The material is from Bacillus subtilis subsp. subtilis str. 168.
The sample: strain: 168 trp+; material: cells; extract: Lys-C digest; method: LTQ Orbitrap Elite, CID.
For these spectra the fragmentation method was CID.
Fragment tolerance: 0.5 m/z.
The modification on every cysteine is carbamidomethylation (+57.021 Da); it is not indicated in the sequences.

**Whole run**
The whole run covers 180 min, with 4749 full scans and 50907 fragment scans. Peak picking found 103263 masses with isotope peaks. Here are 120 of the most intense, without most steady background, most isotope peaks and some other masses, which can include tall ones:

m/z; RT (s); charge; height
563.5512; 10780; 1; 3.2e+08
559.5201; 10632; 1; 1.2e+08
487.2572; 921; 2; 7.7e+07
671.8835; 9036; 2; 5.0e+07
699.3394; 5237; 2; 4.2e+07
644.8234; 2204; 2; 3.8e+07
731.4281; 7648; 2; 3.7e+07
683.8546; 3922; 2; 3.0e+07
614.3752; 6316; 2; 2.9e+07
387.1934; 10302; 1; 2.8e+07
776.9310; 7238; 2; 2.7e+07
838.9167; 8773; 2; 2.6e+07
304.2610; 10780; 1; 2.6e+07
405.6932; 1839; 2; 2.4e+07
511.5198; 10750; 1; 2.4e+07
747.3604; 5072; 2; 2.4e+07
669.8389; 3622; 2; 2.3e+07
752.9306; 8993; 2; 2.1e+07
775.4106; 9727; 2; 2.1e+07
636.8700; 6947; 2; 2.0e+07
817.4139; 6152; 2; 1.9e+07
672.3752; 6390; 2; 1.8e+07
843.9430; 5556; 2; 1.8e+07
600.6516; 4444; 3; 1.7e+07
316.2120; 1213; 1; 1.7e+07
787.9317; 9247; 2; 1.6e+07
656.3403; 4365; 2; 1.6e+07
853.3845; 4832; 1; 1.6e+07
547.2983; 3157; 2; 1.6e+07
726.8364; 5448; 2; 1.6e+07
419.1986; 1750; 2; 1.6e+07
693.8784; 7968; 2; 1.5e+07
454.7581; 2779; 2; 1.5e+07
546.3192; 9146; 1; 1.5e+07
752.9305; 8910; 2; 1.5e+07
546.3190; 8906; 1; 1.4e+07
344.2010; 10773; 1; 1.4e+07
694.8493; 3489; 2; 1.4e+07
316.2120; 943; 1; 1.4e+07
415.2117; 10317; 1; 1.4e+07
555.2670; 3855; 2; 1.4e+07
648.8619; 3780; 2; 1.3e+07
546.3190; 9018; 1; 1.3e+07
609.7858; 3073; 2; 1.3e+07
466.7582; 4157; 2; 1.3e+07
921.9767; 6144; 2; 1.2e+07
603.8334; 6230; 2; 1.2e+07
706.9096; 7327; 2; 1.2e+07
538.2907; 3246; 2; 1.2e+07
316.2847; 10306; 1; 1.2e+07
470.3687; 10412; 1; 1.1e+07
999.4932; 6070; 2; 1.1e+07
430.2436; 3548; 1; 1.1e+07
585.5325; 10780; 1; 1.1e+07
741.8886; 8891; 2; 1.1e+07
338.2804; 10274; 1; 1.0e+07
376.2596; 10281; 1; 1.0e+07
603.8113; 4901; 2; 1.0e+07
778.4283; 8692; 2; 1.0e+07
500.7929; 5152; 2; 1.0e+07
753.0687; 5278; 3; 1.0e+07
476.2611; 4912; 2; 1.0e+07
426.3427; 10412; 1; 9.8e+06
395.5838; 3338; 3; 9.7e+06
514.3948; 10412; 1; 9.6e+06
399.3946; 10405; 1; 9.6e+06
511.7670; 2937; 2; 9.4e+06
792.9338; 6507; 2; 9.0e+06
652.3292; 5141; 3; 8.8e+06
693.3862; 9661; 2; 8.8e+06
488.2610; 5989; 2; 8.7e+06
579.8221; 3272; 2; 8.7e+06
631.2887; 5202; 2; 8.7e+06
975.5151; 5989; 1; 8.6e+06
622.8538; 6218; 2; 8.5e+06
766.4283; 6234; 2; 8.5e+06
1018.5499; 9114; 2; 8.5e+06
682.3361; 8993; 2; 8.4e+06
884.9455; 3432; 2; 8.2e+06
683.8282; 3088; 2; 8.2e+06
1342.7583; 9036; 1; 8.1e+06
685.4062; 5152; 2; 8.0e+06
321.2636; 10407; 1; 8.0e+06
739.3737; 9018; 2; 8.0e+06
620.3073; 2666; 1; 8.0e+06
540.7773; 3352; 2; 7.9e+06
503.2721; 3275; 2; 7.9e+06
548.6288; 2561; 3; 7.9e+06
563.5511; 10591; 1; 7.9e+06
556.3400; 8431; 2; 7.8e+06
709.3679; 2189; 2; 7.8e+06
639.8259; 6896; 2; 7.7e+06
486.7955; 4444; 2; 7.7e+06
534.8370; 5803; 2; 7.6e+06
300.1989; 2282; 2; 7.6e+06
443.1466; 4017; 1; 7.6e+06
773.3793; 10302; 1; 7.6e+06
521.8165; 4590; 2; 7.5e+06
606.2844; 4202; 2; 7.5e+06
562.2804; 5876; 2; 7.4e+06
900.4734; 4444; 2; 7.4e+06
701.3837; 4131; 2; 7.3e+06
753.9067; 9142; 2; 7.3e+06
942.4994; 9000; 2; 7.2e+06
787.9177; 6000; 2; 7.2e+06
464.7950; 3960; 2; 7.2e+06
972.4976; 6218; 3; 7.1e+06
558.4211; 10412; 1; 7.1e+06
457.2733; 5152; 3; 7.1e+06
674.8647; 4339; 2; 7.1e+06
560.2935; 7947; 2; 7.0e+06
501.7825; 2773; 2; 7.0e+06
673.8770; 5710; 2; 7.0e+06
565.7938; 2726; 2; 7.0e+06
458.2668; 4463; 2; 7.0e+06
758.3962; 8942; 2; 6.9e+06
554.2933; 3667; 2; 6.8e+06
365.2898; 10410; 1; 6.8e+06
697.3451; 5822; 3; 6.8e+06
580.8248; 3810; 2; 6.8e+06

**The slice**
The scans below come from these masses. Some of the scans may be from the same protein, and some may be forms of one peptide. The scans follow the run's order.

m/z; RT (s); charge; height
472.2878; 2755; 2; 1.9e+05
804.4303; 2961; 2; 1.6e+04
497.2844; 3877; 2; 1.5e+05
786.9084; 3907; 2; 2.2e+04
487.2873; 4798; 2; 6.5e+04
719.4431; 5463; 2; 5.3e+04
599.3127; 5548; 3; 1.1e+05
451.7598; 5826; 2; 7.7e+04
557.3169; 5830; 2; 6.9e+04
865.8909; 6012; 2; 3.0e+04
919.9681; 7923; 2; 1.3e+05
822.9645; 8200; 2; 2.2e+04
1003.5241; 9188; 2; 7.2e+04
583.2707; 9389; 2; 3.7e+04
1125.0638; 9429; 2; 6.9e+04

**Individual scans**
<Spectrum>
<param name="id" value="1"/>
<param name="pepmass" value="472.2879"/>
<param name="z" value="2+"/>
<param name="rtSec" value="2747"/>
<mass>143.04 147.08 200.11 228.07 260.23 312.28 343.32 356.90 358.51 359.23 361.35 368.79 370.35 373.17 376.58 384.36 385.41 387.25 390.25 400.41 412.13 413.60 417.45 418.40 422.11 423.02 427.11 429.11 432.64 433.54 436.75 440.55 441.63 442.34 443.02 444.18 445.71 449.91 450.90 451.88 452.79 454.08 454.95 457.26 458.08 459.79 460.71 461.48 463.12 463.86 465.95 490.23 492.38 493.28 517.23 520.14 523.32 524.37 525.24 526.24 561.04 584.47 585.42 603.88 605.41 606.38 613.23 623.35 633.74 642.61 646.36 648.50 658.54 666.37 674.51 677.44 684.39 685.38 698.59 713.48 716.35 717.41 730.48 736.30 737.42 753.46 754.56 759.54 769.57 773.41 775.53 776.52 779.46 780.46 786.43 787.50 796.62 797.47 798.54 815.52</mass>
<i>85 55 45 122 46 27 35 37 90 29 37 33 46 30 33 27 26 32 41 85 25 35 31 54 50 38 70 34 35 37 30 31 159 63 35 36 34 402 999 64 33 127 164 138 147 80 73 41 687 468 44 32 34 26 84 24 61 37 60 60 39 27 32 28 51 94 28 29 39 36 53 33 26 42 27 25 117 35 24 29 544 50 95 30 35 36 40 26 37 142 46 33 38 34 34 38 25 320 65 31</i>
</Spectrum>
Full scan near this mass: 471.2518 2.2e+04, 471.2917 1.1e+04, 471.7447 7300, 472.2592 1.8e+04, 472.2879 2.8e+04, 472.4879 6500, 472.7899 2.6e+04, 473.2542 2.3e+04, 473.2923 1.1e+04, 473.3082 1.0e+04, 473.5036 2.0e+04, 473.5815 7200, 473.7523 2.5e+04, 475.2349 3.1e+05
Peak identities: nothing assigned
Candidate: unassigned

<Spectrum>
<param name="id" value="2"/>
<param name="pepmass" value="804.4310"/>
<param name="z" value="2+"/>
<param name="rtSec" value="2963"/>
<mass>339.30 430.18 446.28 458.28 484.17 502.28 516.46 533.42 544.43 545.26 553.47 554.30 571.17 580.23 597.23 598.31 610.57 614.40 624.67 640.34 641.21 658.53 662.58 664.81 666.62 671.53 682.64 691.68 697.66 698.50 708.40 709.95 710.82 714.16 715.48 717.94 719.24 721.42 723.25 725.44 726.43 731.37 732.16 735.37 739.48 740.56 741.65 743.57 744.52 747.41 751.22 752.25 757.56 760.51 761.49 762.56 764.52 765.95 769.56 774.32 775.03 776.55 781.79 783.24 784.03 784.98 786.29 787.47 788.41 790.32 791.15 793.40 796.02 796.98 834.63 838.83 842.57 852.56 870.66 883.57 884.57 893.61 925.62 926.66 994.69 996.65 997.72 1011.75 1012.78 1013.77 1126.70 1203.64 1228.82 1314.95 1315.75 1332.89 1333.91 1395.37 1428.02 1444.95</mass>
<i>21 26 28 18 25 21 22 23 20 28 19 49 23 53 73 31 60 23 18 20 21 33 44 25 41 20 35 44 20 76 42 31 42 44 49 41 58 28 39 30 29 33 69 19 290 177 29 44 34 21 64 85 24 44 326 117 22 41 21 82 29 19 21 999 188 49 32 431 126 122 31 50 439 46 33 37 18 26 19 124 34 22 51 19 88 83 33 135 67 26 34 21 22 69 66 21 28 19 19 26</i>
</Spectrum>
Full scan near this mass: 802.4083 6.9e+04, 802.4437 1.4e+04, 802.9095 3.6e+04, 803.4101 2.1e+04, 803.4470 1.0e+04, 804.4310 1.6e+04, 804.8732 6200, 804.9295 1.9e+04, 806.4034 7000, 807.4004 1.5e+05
Peak identities: {"502.28": "y4", "658.53": "y5", "715.48": "y6", "883.57": "y8", "1011.75": "y9", "1126.70": "y10", "597.23": "b5", "725.44": "b6", "893.61": "b8", "1332.89": "b12", "698.50": "y6-NH3", "769.56": "y7-NH3", "994.69": "y9-NH3", "708.40": "b6-NH3", "598.31": "b5 iso1", "884.57": "y8 iso1", "1012.78": "y9 iso1"}
Candidate: [Carbamyl]-HISTDQPAGRLIEK (fairly confident)
Protein: GTP cyclohydrolase 1 type 2 homolog (yqfO, P54472)

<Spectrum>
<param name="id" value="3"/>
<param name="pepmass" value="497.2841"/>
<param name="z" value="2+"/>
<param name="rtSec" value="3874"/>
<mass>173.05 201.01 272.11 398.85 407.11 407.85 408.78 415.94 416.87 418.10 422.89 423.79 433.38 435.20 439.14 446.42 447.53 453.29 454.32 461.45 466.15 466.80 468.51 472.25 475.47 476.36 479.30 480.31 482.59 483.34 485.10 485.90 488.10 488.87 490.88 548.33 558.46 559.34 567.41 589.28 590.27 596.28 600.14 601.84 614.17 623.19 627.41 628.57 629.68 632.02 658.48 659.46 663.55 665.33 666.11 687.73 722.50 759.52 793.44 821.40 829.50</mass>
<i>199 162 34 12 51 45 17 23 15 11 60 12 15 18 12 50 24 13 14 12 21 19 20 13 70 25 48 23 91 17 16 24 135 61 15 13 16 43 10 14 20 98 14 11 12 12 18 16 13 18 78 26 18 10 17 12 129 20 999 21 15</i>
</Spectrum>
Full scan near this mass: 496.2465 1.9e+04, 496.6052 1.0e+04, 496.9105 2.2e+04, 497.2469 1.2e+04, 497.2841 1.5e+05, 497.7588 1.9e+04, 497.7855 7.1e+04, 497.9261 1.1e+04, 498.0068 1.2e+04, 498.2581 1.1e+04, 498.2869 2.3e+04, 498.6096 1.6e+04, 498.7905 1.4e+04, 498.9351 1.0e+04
Peak identities: {"446.42": "y4", "559.34": "y5", "722.50": "y6", "793.44": "y7", "201.01": "b2", "272.11": "b3", "173.05": "a2", "488.10": "p-H2O++"}
Candidate: TVAYIDAIK (confident)
Protein: NADPH-dependent reductase BacG (bacG, P39644)

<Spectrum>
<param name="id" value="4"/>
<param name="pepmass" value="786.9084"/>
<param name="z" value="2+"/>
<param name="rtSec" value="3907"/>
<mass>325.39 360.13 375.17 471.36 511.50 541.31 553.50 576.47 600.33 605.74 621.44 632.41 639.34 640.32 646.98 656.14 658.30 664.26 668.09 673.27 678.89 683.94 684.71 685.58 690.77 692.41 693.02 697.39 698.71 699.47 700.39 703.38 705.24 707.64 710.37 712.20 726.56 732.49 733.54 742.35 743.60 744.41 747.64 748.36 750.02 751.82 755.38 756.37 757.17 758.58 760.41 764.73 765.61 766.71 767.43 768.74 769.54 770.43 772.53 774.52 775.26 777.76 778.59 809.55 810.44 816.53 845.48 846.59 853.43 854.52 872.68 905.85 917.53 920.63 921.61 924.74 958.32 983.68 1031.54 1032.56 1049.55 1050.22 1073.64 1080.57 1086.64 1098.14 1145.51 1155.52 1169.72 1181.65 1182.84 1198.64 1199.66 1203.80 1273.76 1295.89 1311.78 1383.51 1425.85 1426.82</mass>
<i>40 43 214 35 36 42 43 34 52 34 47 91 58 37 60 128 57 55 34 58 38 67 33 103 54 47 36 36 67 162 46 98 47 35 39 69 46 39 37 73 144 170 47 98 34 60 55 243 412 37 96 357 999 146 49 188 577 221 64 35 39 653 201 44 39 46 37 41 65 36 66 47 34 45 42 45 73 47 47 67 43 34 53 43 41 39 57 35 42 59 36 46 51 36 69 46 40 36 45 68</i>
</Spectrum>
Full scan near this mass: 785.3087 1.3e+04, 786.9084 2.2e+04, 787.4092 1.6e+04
Peak identities: {"375.17": "y3", "632.41": "y6", "703.38": "y7", "816.53": "y8", "1073.64": "y10", "1273.76": "y12", "757.17": "b6", "1198.64": "b11", "1426.82": "b13", "853.43": "b7-NH3", "1181.65": "b11-NH3", "777.76": "p-H2O++", "854.52": "b7-NH3 iso1", "1182.84": "b11-NH3 iso1"}
Candidate: [Carbamyl]-QKAEEQIASGIPMK (fairly confident)
Protein: NADPH-dependent reductase BacG (bacG, P39644)

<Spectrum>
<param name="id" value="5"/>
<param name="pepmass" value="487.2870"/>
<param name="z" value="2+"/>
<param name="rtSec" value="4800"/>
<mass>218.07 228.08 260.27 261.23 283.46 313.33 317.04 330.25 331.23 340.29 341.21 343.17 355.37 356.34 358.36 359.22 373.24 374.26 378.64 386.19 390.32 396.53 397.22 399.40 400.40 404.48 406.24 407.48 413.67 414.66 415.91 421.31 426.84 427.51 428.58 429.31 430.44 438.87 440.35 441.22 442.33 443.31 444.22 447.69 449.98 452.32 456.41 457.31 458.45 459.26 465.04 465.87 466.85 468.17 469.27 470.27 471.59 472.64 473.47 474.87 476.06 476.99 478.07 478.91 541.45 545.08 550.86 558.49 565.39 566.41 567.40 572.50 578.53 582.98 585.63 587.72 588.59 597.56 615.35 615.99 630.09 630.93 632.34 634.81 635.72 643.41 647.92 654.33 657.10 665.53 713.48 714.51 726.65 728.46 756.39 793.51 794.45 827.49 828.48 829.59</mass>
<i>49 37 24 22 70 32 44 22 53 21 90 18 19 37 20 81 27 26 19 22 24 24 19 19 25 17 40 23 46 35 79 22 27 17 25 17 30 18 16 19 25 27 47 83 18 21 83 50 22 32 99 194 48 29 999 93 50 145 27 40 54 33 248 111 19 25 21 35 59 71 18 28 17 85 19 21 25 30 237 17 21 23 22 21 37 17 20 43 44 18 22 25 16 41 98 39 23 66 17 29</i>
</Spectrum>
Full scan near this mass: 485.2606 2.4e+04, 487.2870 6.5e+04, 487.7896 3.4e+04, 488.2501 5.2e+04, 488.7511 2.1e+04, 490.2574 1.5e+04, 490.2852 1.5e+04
Peak identities: {"615.35": "y6", "359.22": "b3", "756.39": "b7", "827.49": "b8", "228.08": "b2-H2O", "341.21": "b3-H2O", "331.23": "a3", "478.07": "p-H2O++", "828.48": "b8 iso1"}
Candidate: [Carbamyl]-TTIGQLVAK (fairly confident)
Protein: Shikimate kinase (aroK, P37944)

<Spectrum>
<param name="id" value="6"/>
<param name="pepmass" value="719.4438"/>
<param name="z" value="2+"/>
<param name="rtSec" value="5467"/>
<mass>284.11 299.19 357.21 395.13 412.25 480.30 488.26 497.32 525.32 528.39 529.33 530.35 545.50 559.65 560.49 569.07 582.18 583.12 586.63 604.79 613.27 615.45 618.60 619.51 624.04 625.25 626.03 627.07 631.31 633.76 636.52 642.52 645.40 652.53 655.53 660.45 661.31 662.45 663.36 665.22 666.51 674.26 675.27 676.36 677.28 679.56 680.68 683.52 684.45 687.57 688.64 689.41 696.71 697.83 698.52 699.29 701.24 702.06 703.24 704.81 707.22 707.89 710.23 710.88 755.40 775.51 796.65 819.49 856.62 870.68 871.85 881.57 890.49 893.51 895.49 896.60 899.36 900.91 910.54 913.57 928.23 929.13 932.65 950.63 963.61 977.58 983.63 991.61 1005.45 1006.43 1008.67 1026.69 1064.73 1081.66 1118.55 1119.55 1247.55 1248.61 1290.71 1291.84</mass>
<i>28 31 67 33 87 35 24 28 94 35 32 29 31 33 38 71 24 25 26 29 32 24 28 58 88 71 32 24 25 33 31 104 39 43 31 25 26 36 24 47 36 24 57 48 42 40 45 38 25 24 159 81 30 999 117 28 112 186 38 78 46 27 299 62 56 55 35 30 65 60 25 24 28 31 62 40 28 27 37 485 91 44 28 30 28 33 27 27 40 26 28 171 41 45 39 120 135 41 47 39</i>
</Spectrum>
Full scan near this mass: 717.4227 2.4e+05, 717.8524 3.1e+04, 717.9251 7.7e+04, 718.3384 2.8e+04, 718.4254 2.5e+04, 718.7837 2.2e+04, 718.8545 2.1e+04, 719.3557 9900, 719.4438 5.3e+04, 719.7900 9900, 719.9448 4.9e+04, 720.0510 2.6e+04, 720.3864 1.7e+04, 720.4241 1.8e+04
Peak identities: {"357.21": "y3", "528.39": "y4", "642.52": "y5", "755.40": "y6", "856.62": "y7", "913.57": "y8", "1026.69": "y9", "412.25": "b4", "525.32": "b5", "683.52": "b7", "910.54": "b9", "1081.66": "b10", "1291.84": "b12", "1008.67": "y9-H2O", "893.51": "b9-NH3", "497.32": "a5", "710.23": "p-H2O++"}
Candidate: IGLQIGTLNK[Carbamyl]PIK (fairly confident)
Protein: GTP cyclohydrolase 1 type 2 homolog (yqfO, P54472)

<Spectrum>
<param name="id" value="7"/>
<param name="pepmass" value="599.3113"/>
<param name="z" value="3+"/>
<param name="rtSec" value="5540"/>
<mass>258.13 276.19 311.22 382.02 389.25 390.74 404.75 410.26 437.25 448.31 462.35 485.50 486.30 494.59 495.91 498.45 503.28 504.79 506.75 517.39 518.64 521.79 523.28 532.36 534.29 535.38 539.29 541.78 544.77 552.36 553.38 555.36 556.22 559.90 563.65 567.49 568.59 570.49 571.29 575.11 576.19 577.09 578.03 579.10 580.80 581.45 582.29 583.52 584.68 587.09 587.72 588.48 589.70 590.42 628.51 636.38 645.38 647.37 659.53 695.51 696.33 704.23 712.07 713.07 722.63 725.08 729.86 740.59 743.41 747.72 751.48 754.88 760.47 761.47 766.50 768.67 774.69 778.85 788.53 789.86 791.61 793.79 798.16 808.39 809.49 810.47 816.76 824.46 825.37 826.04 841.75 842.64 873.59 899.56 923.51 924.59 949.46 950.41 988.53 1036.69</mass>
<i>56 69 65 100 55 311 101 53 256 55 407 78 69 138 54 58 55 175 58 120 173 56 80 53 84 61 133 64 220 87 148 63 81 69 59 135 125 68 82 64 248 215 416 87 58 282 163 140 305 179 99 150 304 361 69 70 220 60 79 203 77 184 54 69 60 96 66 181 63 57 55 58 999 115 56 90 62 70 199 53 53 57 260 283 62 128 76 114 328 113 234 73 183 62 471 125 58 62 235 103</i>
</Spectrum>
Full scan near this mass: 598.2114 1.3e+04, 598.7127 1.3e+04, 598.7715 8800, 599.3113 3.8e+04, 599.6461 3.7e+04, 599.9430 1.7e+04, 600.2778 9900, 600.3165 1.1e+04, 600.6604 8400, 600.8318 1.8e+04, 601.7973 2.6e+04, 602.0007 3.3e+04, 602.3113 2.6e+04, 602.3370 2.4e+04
Peak identities: {"276.19": "y2", "389.25": "y3", "517.39": "y4", "645.38": "y5", "760.47": "y6", "873.59": "y7", "437.25": "y7++", "988.53": "y8", "808.39": "b6", "404.75": "b6++", "923.51": "b7", "462.35": "b7++", "1036.69": "b8", "825.37": "b13++", "258.13": "y2-H2O", "743.41": "y6-NH3", "567.49": "b9-H2O++", "695.51": "b11-H2O++ or b5", "761.47": "y6 iso1", "809.49": "b6 iso1", "924.59": "b7 iso1"}
Candidate: LYRDFIDIDQQIEK (confident)
Protein: Shikimate kinase (aroK, P37944)

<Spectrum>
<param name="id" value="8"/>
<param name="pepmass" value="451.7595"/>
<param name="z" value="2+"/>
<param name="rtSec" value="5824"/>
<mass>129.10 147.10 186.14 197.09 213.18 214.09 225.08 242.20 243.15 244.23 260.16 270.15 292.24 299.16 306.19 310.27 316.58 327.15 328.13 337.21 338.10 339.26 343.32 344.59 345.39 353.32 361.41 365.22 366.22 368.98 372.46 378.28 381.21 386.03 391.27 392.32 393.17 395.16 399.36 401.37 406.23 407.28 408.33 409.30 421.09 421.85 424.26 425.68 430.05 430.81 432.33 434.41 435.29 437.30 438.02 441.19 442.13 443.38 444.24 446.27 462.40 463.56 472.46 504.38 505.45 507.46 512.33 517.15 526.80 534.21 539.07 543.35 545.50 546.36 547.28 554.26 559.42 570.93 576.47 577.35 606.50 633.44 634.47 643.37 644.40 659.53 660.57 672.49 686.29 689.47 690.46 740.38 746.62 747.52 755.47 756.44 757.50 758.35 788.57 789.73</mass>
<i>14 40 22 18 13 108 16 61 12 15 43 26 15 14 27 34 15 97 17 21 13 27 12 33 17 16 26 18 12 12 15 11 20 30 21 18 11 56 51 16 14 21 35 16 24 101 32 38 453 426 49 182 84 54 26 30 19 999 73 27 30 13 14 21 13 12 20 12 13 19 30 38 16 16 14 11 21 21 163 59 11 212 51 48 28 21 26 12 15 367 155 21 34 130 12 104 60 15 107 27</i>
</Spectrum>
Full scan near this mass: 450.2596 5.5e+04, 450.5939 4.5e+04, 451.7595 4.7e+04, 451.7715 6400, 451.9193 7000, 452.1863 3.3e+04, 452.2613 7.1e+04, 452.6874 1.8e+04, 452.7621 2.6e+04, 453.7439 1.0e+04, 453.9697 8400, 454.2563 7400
Peak identities: {"147.10": "y1", "260.16": "y2", "391.27": "y3", "462.40": "y4", "576.47": "y5", "689.47": "y6", "788.57": "y7", "214.09": "b2", "327.15": "b3", "441.19": "b4", "512.33": "b5", "643.37": "b6", "756.44": "b7", "242.20": "y2-H2O", "559.42": "y5-NH3", "424.26": "b4-NH3", "186.14": "a2", "577.35": "y5 iso1", "690.46": "y6 iso1", "757.50": "b7 iso1", "789.73": "y7 iso1"}
Candidate: [Carbamyl]-AVINAMIK (fairly confident)
Protein: GTP cyclohydrolase 1 type 2 homolog (yqfO, P54472)

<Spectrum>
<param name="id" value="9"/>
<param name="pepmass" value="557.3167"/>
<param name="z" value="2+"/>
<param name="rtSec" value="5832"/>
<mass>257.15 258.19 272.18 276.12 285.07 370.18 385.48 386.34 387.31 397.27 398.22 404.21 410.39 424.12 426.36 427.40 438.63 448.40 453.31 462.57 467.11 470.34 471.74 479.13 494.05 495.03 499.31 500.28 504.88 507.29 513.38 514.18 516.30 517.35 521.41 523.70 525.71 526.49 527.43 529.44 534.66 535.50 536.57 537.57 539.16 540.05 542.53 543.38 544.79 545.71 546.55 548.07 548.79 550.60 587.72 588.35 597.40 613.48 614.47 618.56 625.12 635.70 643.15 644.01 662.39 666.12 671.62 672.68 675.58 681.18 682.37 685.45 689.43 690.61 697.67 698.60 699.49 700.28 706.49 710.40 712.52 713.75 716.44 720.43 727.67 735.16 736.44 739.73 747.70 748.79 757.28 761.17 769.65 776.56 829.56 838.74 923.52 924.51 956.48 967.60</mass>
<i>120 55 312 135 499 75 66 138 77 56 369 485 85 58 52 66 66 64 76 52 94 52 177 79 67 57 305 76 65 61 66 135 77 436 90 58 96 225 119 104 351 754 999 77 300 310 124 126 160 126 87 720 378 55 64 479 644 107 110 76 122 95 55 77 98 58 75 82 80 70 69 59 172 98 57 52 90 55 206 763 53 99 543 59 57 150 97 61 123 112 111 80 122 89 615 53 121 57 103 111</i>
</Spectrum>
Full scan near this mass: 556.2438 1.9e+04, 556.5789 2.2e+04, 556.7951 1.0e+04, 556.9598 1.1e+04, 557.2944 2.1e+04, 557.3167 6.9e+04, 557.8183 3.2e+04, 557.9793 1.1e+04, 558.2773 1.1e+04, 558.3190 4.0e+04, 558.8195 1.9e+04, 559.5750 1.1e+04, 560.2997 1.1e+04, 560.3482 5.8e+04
Peak identities: {"276.12": "y2", "404.21": "y3", "517.35": "y4", "588.35": "y5", "716.44": "y6", "829.56": "y7", "507.29": "y9++", "285.07": "b3", "398.22": "b4", "597.40": "b6", "710.40": "b7", "967.60": "b9", "257.15": "a3", "370.18": "a4", "548.07": "p-H2O++"}
Candidate: [Carbamyl]-GAIIQAIQEK (fairly confident)
Protein: Nitrite reductase [NAD(P)H] (nasD, P42435)

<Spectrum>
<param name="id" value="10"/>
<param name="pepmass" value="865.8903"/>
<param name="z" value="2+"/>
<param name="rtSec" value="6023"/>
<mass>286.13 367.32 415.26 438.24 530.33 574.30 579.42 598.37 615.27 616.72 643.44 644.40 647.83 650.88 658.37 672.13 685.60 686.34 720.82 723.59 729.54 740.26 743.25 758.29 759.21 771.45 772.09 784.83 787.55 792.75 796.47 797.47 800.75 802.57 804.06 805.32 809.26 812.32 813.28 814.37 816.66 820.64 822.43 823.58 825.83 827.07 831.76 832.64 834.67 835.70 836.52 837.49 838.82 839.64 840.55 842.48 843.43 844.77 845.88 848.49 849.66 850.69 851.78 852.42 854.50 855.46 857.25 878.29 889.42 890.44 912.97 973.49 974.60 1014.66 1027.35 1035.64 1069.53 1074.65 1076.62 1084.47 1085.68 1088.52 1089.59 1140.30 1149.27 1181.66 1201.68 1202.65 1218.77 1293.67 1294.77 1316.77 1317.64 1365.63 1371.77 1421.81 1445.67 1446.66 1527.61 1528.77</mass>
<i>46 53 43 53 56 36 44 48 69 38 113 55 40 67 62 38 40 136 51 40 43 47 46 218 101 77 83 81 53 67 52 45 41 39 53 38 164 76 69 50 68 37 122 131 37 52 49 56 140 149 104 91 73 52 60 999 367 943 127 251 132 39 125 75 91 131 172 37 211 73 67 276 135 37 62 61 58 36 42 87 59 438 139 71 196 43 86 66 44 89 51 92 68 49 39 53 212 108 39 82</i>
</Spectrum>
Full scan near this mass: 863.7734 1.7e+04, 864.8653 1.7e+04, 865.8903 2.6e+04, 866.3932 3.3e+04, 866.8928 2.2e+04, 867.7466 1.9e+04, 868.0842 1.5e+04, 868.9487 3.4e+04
Peak identities: {"367.32": "y3", "438.24": "y4", "658.37": "y6", "842.48": "y8", "973.49": "y9", "1088.52": "y10", "1201.68": "y11", "1316.77": "y12", "1445.67": "y13", "286.13": "b2", "415.26": "b3", "530.33": "b4", "643.44": "b5", "758.29": "b6", "889.42": "b7", "1293.67": "b11", "1527.61": "b13", "615.27": "a5", "857.25": "p-H2O++", "644.40": "b5 iso1", "759.21": "b6 iso1", "843.43": "y8 iso1", "890.44": "b7 iso1", "974.60": "y9 iso1", "1089.59": "y10 iso1", "1202.65": "y11 iso1", "1294.77": "b11 iso1", "1317.64": "y12 iso1", "1446.66": "y13 iso1"}
Candidate: VWEDLDMPSGYAYGK (confident)
Protein: Nitrite reductase [NAD(P)H] (nasD, P42435)

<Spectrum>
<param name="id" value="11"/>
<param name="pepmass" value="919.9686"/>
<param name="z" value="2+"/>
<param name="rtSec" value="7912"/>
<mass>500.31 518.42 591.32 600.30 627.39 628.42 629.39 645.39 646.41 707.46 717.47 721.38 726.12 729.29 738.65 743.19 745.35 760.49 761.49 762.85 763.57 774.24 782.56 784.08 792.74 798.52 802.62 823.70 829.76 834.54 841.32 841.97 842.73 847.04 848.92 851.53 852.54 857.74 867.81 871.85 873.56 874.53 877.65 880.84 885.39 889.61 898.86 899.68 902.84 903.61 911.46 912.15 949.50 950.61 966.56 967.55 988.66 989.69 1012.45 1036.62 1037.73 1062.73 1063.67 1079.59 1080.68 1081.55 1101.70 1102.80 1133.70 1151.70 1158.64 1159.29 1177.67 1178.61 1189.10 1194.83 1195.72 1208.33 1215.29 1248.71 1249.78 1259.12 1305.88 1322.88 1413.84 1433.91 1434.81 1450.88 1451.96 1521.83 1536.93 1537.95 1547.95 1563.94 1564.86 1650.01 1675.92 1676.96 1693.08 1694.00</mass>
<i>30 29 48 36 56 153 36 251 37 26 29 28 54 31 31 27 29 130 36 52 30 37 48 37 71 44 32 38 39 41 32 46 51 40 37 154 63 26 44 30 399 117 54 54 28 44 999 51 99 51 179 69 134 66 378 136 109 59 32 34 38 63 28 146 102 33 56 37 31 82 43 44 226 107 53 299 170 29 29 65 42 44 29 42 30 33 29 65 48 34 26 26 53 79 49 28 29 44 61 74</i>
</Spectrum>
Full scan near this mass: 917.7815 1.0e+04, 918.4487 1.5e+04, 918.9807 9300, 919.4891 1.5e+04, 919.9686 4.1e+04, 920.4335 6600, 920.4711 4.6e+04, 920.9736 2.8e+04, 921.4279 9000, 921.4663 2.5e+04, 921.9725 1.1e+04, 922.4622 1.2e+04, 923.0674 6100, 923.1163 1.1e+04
Compared with scan 7, the neutral mass is about 43.01 Da heavier. Recurring here: scan 7's y5, y6, y7 and y8. Shifted by that mass: scan 7's b6 to 851.53, b7 to 966.56, b8 to 1079.59.
Peak identities: {"645.39": "y5", "760.49": "y6", "873.56": "y7", "988.66": "y8", "1101.70": "y9", "1248.71": "y10", "591.32": "b4", "851.53": "b6", "966.56": "b7", "1079.59": "b8", "1194.83": "b9", "1450.88": "b11", "1563.94": "b12", "500.31": "y4-NH3", "627.39": "y5-H2O", "628.42": "y5-NH3", "721.38": "b5-NH3", "834.54": "b6-NH3", "949.50": "b7-NH3", "1177.67": "b9-NH3", "1675.92": "b13-NH3", "629.39": "y5-NH3 iso1", "646.41": "y5 iso1", "761.49": "y6 iso1", "852.54": "b6 iso1", "874.53": "y7 iso1", "950.61": "b7-NH3 iso1", "967.55": "b7 iso1", "989.69": "y8 iso1", "1080.68": "b8 iso1", "1102.80": "y9 iso1", "1178.61": "b9-NH3 iso1", "1195.72": "b9 iso1", "1249.78": "y10 iso1", "1451.96": "b11 iso1", "1564.86": "b12 iso1"}
Candidate: [Carbamyl]-LYRDFIDIDQQIEK (fairly confident)
Protein: Shikimate kinase (aroK, P37944)

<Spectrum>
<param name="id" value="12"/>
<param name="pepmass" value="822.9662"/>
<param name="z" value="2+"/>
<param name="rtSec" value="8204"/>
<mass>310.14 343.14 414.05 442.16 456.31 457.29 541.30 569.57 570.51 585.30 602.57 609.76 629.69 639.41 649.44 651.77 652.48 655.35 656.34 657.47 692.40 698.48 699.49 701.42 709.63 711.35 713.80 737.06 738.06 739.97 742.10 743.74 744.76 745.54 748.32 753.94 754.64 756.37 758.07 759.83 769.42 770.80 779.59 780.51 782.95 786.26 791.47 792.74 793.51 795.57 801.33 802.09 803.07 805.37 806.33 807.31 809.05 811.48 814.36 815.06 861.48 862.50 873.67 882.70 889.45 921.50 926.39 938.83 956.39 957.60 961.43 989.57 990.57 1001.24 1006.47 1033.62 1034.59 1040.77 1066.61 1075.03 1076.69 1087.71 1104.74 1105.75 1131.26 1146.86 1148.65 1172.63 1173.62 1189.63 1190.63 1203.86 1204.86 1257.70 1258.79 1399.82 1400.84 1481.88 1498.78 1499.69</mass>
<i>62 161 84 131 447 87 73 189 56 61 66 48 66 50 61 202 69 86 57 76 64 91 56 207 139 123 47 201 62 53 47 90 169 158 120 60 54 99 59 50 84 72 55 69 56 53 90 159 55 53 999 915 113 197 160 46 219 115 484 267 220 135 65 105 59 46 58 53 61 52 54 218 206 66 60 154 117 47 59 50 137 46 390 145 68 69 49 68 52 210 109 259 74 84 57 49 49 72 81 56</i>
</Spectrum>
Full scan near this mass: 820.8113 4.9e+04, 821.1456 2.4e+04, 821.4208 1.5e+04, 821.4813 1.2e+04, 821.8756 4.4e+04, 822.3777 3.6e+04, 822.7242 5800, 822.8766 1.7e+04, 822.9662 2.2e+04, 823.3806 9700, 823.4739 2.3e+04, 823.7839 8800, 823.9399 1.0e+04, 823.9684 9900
Peak identities: {"456.31": "y4", "698.48": "y6", "861.48": "y7", "989.57": "y8", "1104.74": "y9", "709.63": "y12++", "343.14": "b3", "442.16": "b4", "541.30": "b5", "656.34": "b6", "1189.63": "b10", "1498.78": "b13", "1172.63": "b10-NH3", "1481.88": "b13-NH3", "814.36": "p-H2O++", "457.29": "y4 iso1", "862.50": "y7 iso1", "1105.75": "y9 iso1", "1173.62": "b10-NH3 iso1", "1190.63": "b10 iso1", "1499.69": "b13 iso1"}
Candidate: [Carbamyl]-IADVVDKYEIPLVK (fairly confident)
Protein: Nitrite reductase [NAD(P)H] (nasD, P42435)

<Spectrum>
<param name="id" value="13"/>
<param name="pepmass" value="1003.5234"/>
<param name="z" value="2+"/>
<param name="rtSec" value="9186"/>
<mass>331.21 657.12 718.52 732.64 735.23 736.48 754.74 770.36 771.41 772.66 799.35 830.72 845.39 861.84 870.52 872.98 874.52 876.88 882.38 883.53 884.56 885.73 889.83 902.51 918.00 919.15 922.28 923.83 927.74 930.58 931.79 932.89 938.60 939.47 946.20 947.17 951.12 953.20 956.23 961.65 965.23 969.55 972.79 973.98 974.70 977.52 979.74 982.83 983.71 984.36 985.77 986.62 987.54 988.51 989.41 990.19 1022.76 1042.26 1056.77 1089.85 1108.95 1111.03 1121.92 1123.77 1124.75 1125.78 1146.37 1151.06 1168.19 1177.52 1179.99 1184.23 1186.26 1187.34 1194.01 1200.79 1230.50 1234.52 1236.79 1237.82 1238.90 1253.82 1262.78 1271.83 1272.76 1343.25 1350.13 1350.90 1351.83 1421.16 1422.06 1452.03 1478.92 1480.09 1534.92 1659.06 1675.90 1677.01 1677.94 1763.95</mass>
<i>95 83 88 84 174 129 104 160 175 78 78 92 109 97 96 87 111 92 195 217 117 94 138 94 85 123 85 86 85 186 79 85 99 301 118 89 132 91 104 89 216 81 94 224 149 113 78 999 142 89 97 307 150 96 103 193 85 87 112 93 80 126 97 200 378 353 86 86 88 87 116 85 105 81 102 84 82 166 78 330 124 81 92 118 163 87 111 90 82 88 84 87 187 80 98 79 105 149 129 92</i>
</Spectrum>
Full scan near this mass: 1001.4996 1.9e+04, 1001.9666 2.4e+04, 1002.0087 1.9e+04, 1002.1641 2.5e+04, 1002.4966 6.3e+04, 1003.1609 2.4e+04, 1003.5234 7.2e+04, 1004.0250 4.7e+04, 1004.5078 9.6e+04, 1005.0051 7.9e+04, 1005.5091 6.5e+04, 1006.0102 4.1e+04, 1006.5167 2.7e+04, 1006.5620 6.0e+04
Peak identities: {"331.21": "y3", "735.23": "y6", "882.38": "y7", "1123.77": "y9", "1236.79": "y10", "938.60": "y16++", "657.12": "b6", "770.36": "b7", "883.53": "b8", "1124.75": "b10", "1271.83": "b11", "1675.90": "b14", "977.52": "y8-H2O", "1659.06": "b14-NH3", "884.56": "b8 iso1"}
Candidate: [Carbamyl]-SVNGQQIIQLFEQFSPK (tentative)
Protein: GTP cyclohydrolase 1 type 2 homolog (yqfO, P54472), if the peptide is right

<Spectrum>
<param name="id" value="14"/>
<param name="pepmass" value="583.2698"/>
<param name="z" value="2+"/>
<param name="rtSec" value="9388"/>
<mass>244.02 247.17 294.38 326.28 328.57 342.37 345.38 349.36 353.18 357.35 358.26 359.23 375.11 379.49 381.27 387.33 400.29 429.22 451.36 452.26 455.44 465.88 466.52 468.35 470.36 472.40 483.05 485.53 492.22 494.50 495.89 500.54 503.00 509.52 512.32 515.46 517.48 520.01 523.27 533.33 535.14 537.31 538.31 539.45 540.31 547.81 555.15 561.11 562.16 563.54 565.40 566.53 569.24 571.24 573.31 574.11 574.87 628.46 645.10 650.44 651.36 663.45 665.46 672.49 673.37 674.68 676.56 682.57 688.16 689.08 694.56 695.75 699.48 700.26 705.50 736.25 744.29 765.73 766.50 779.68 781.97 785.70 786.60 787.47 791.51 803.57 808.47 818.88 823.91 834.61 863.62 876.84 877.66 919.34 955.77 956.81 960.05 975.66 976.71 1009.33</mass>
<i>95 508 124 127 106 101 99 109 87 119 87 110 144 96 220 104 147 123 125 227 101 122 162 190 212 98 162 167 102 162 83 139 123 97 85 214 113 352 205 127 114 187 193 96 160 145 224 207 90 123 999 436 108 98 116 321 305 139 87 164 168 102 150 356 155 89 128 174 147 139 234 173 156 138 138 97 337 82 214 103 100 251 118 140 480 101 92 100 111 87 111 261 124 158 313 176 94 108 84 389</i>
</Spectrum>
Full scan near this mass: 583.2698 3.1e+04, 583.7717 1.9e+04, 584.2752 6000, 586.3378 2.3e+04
Peak identities: {"247.17": "y2", "538.31": "y4", "651.36": "y5", "766.50": "y6", "1009.33": "y8", "400.29": "b3", "515.46": "b4", "628.46": "b5", "791.51": "b6", "574.11": "p-H2O++"}
Candidate: [Carbamyl]-IGWDLYQPM (fairly confident)
Protein: Shikimate kinase (aroK, P37944)

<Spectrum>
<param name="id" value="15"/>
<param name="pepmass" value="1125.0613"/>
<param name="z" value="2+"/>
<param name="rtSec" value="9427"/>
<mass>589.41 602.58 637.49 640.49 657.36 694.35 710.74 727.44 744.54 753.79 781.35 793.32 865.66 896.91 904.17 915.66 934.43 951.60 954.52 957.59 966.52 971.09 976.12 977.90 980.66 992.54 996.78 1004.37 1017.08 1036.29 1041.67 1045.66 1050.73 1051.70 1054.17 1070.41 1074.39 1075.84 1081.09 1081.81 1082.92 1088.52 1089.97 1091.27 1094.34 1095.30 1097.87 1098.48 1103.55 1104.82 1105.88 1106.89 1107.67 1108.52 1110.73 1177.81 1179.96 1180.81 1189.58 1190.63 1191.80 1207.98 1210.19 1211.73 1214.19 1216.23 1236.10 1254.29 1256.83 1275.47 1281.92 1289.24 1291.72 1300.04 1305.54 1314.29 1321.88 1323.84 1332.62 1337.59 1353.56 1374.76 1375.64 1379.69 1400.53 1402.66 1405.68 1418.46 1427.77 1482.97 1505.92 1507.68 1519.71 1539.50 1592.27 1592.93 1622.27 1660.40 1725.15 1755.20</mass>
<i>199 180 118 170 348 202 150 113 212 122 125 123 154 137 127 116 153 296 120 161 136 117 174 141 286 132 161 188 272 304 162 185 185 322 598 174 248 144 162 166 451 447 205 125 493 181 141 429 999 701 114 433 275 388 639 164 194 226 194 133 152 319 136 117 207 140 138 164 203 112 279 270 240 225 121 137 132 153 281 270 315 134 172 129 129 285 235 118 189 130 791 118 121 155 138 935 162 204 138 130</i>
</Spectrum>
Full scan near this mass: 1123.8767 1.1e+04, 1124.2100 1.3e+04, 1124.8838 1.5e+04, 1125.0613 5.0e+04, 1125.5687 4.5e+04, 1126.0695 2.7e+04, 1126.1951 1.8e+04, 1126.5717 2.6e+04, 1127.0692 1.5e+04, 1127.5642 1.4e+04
Peak identities: {"589.41": "y5", "865.66": "y7", "980.66": "y8", "1051.70": "y9", "1505.92": "y13", "1592.93": "y14", "1054.17": "y19++", "657.36": "b6", "744.54": "b7", "727.44": "b7-NH3", "640.49": "b6-NH3 or y11++"}
Candidate: [Carbamyl]-VATDNLSPEEVADYIVETLK (doubtful)
Protein: Shikimate kinase (aroK, P37944), if the peptide is right

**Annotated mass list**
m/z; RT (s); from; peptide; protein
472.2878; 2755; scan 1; unlabelled; -
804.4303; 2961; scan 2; [Carbamyl]-HISTDQPAGRLIEK; yqfO
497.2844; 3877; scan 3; TVAYIDAIK; bacG
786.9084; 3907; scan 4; [Carbamyl]-QKAEEQIASGIPMK; bacG
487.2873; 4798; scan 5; [Carbamyl]-TTIGQLVAK; aroK
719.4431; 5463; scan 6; IGLQIGTLNK[Carbamyl]PIK; yqfO
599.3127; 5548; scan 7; LYRDFIDIDQQIEK; aroK
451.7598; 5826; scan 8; [Carbamyl]-AVINAMIK; yqfO
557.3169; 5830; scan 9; [Carbamyl]-GAIIQAIQEK; nasD
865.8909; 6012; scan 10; VWEDLDMPSGYAYGK; nasD
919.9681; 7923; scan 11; [Carbamyl]-LYRDFIDIDQQIEK; aroK
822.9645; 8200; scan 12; [Carbamyl]-IADVVDKYEIPLVK; nasD
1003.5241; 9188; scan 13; [Carbamyl]-SVNGQQIIQLFEQFSPK (only a guess); yqfO, if the peptide is right
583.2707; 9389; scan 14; [Carbamyl]-IGWDLYQPM; aroK
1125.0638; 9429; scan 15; [Carbamyl]-VATDNLSPEEVADYIVETLK (only a guess); aroK, if the peptide is right

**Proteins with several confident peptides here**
- Scans 2, 6 and 8: 3 peptides of GTP cyclohydrolase 1 type 2 homolog (yqfO, P54472). These scans cover residues 29-41, 78-91 and 215-222 of its 373 residues. Scan 13 may belong here too.
- Scans 3 and 4: 2 peptides of NADPH-dependent reductase BacG (bacG, P39644). These scans cover residues 114-122 and 208-221 of its 259 residues.
- Scans 5, 7, 11 and 14: 3 peptides of Shikimate kinase (aroK, P37944). These scans cover residues 25-33, 35-48 and 178-186 of its 186 residues. Scan 15 may belong here too.
- Scans 9, 10 and 12: 3 peptides of Nitrite reductase [NAD(P)H] (nasD, P42435). These scans cover residues 426-435, 580-593 and 613-627 of its 805 residues.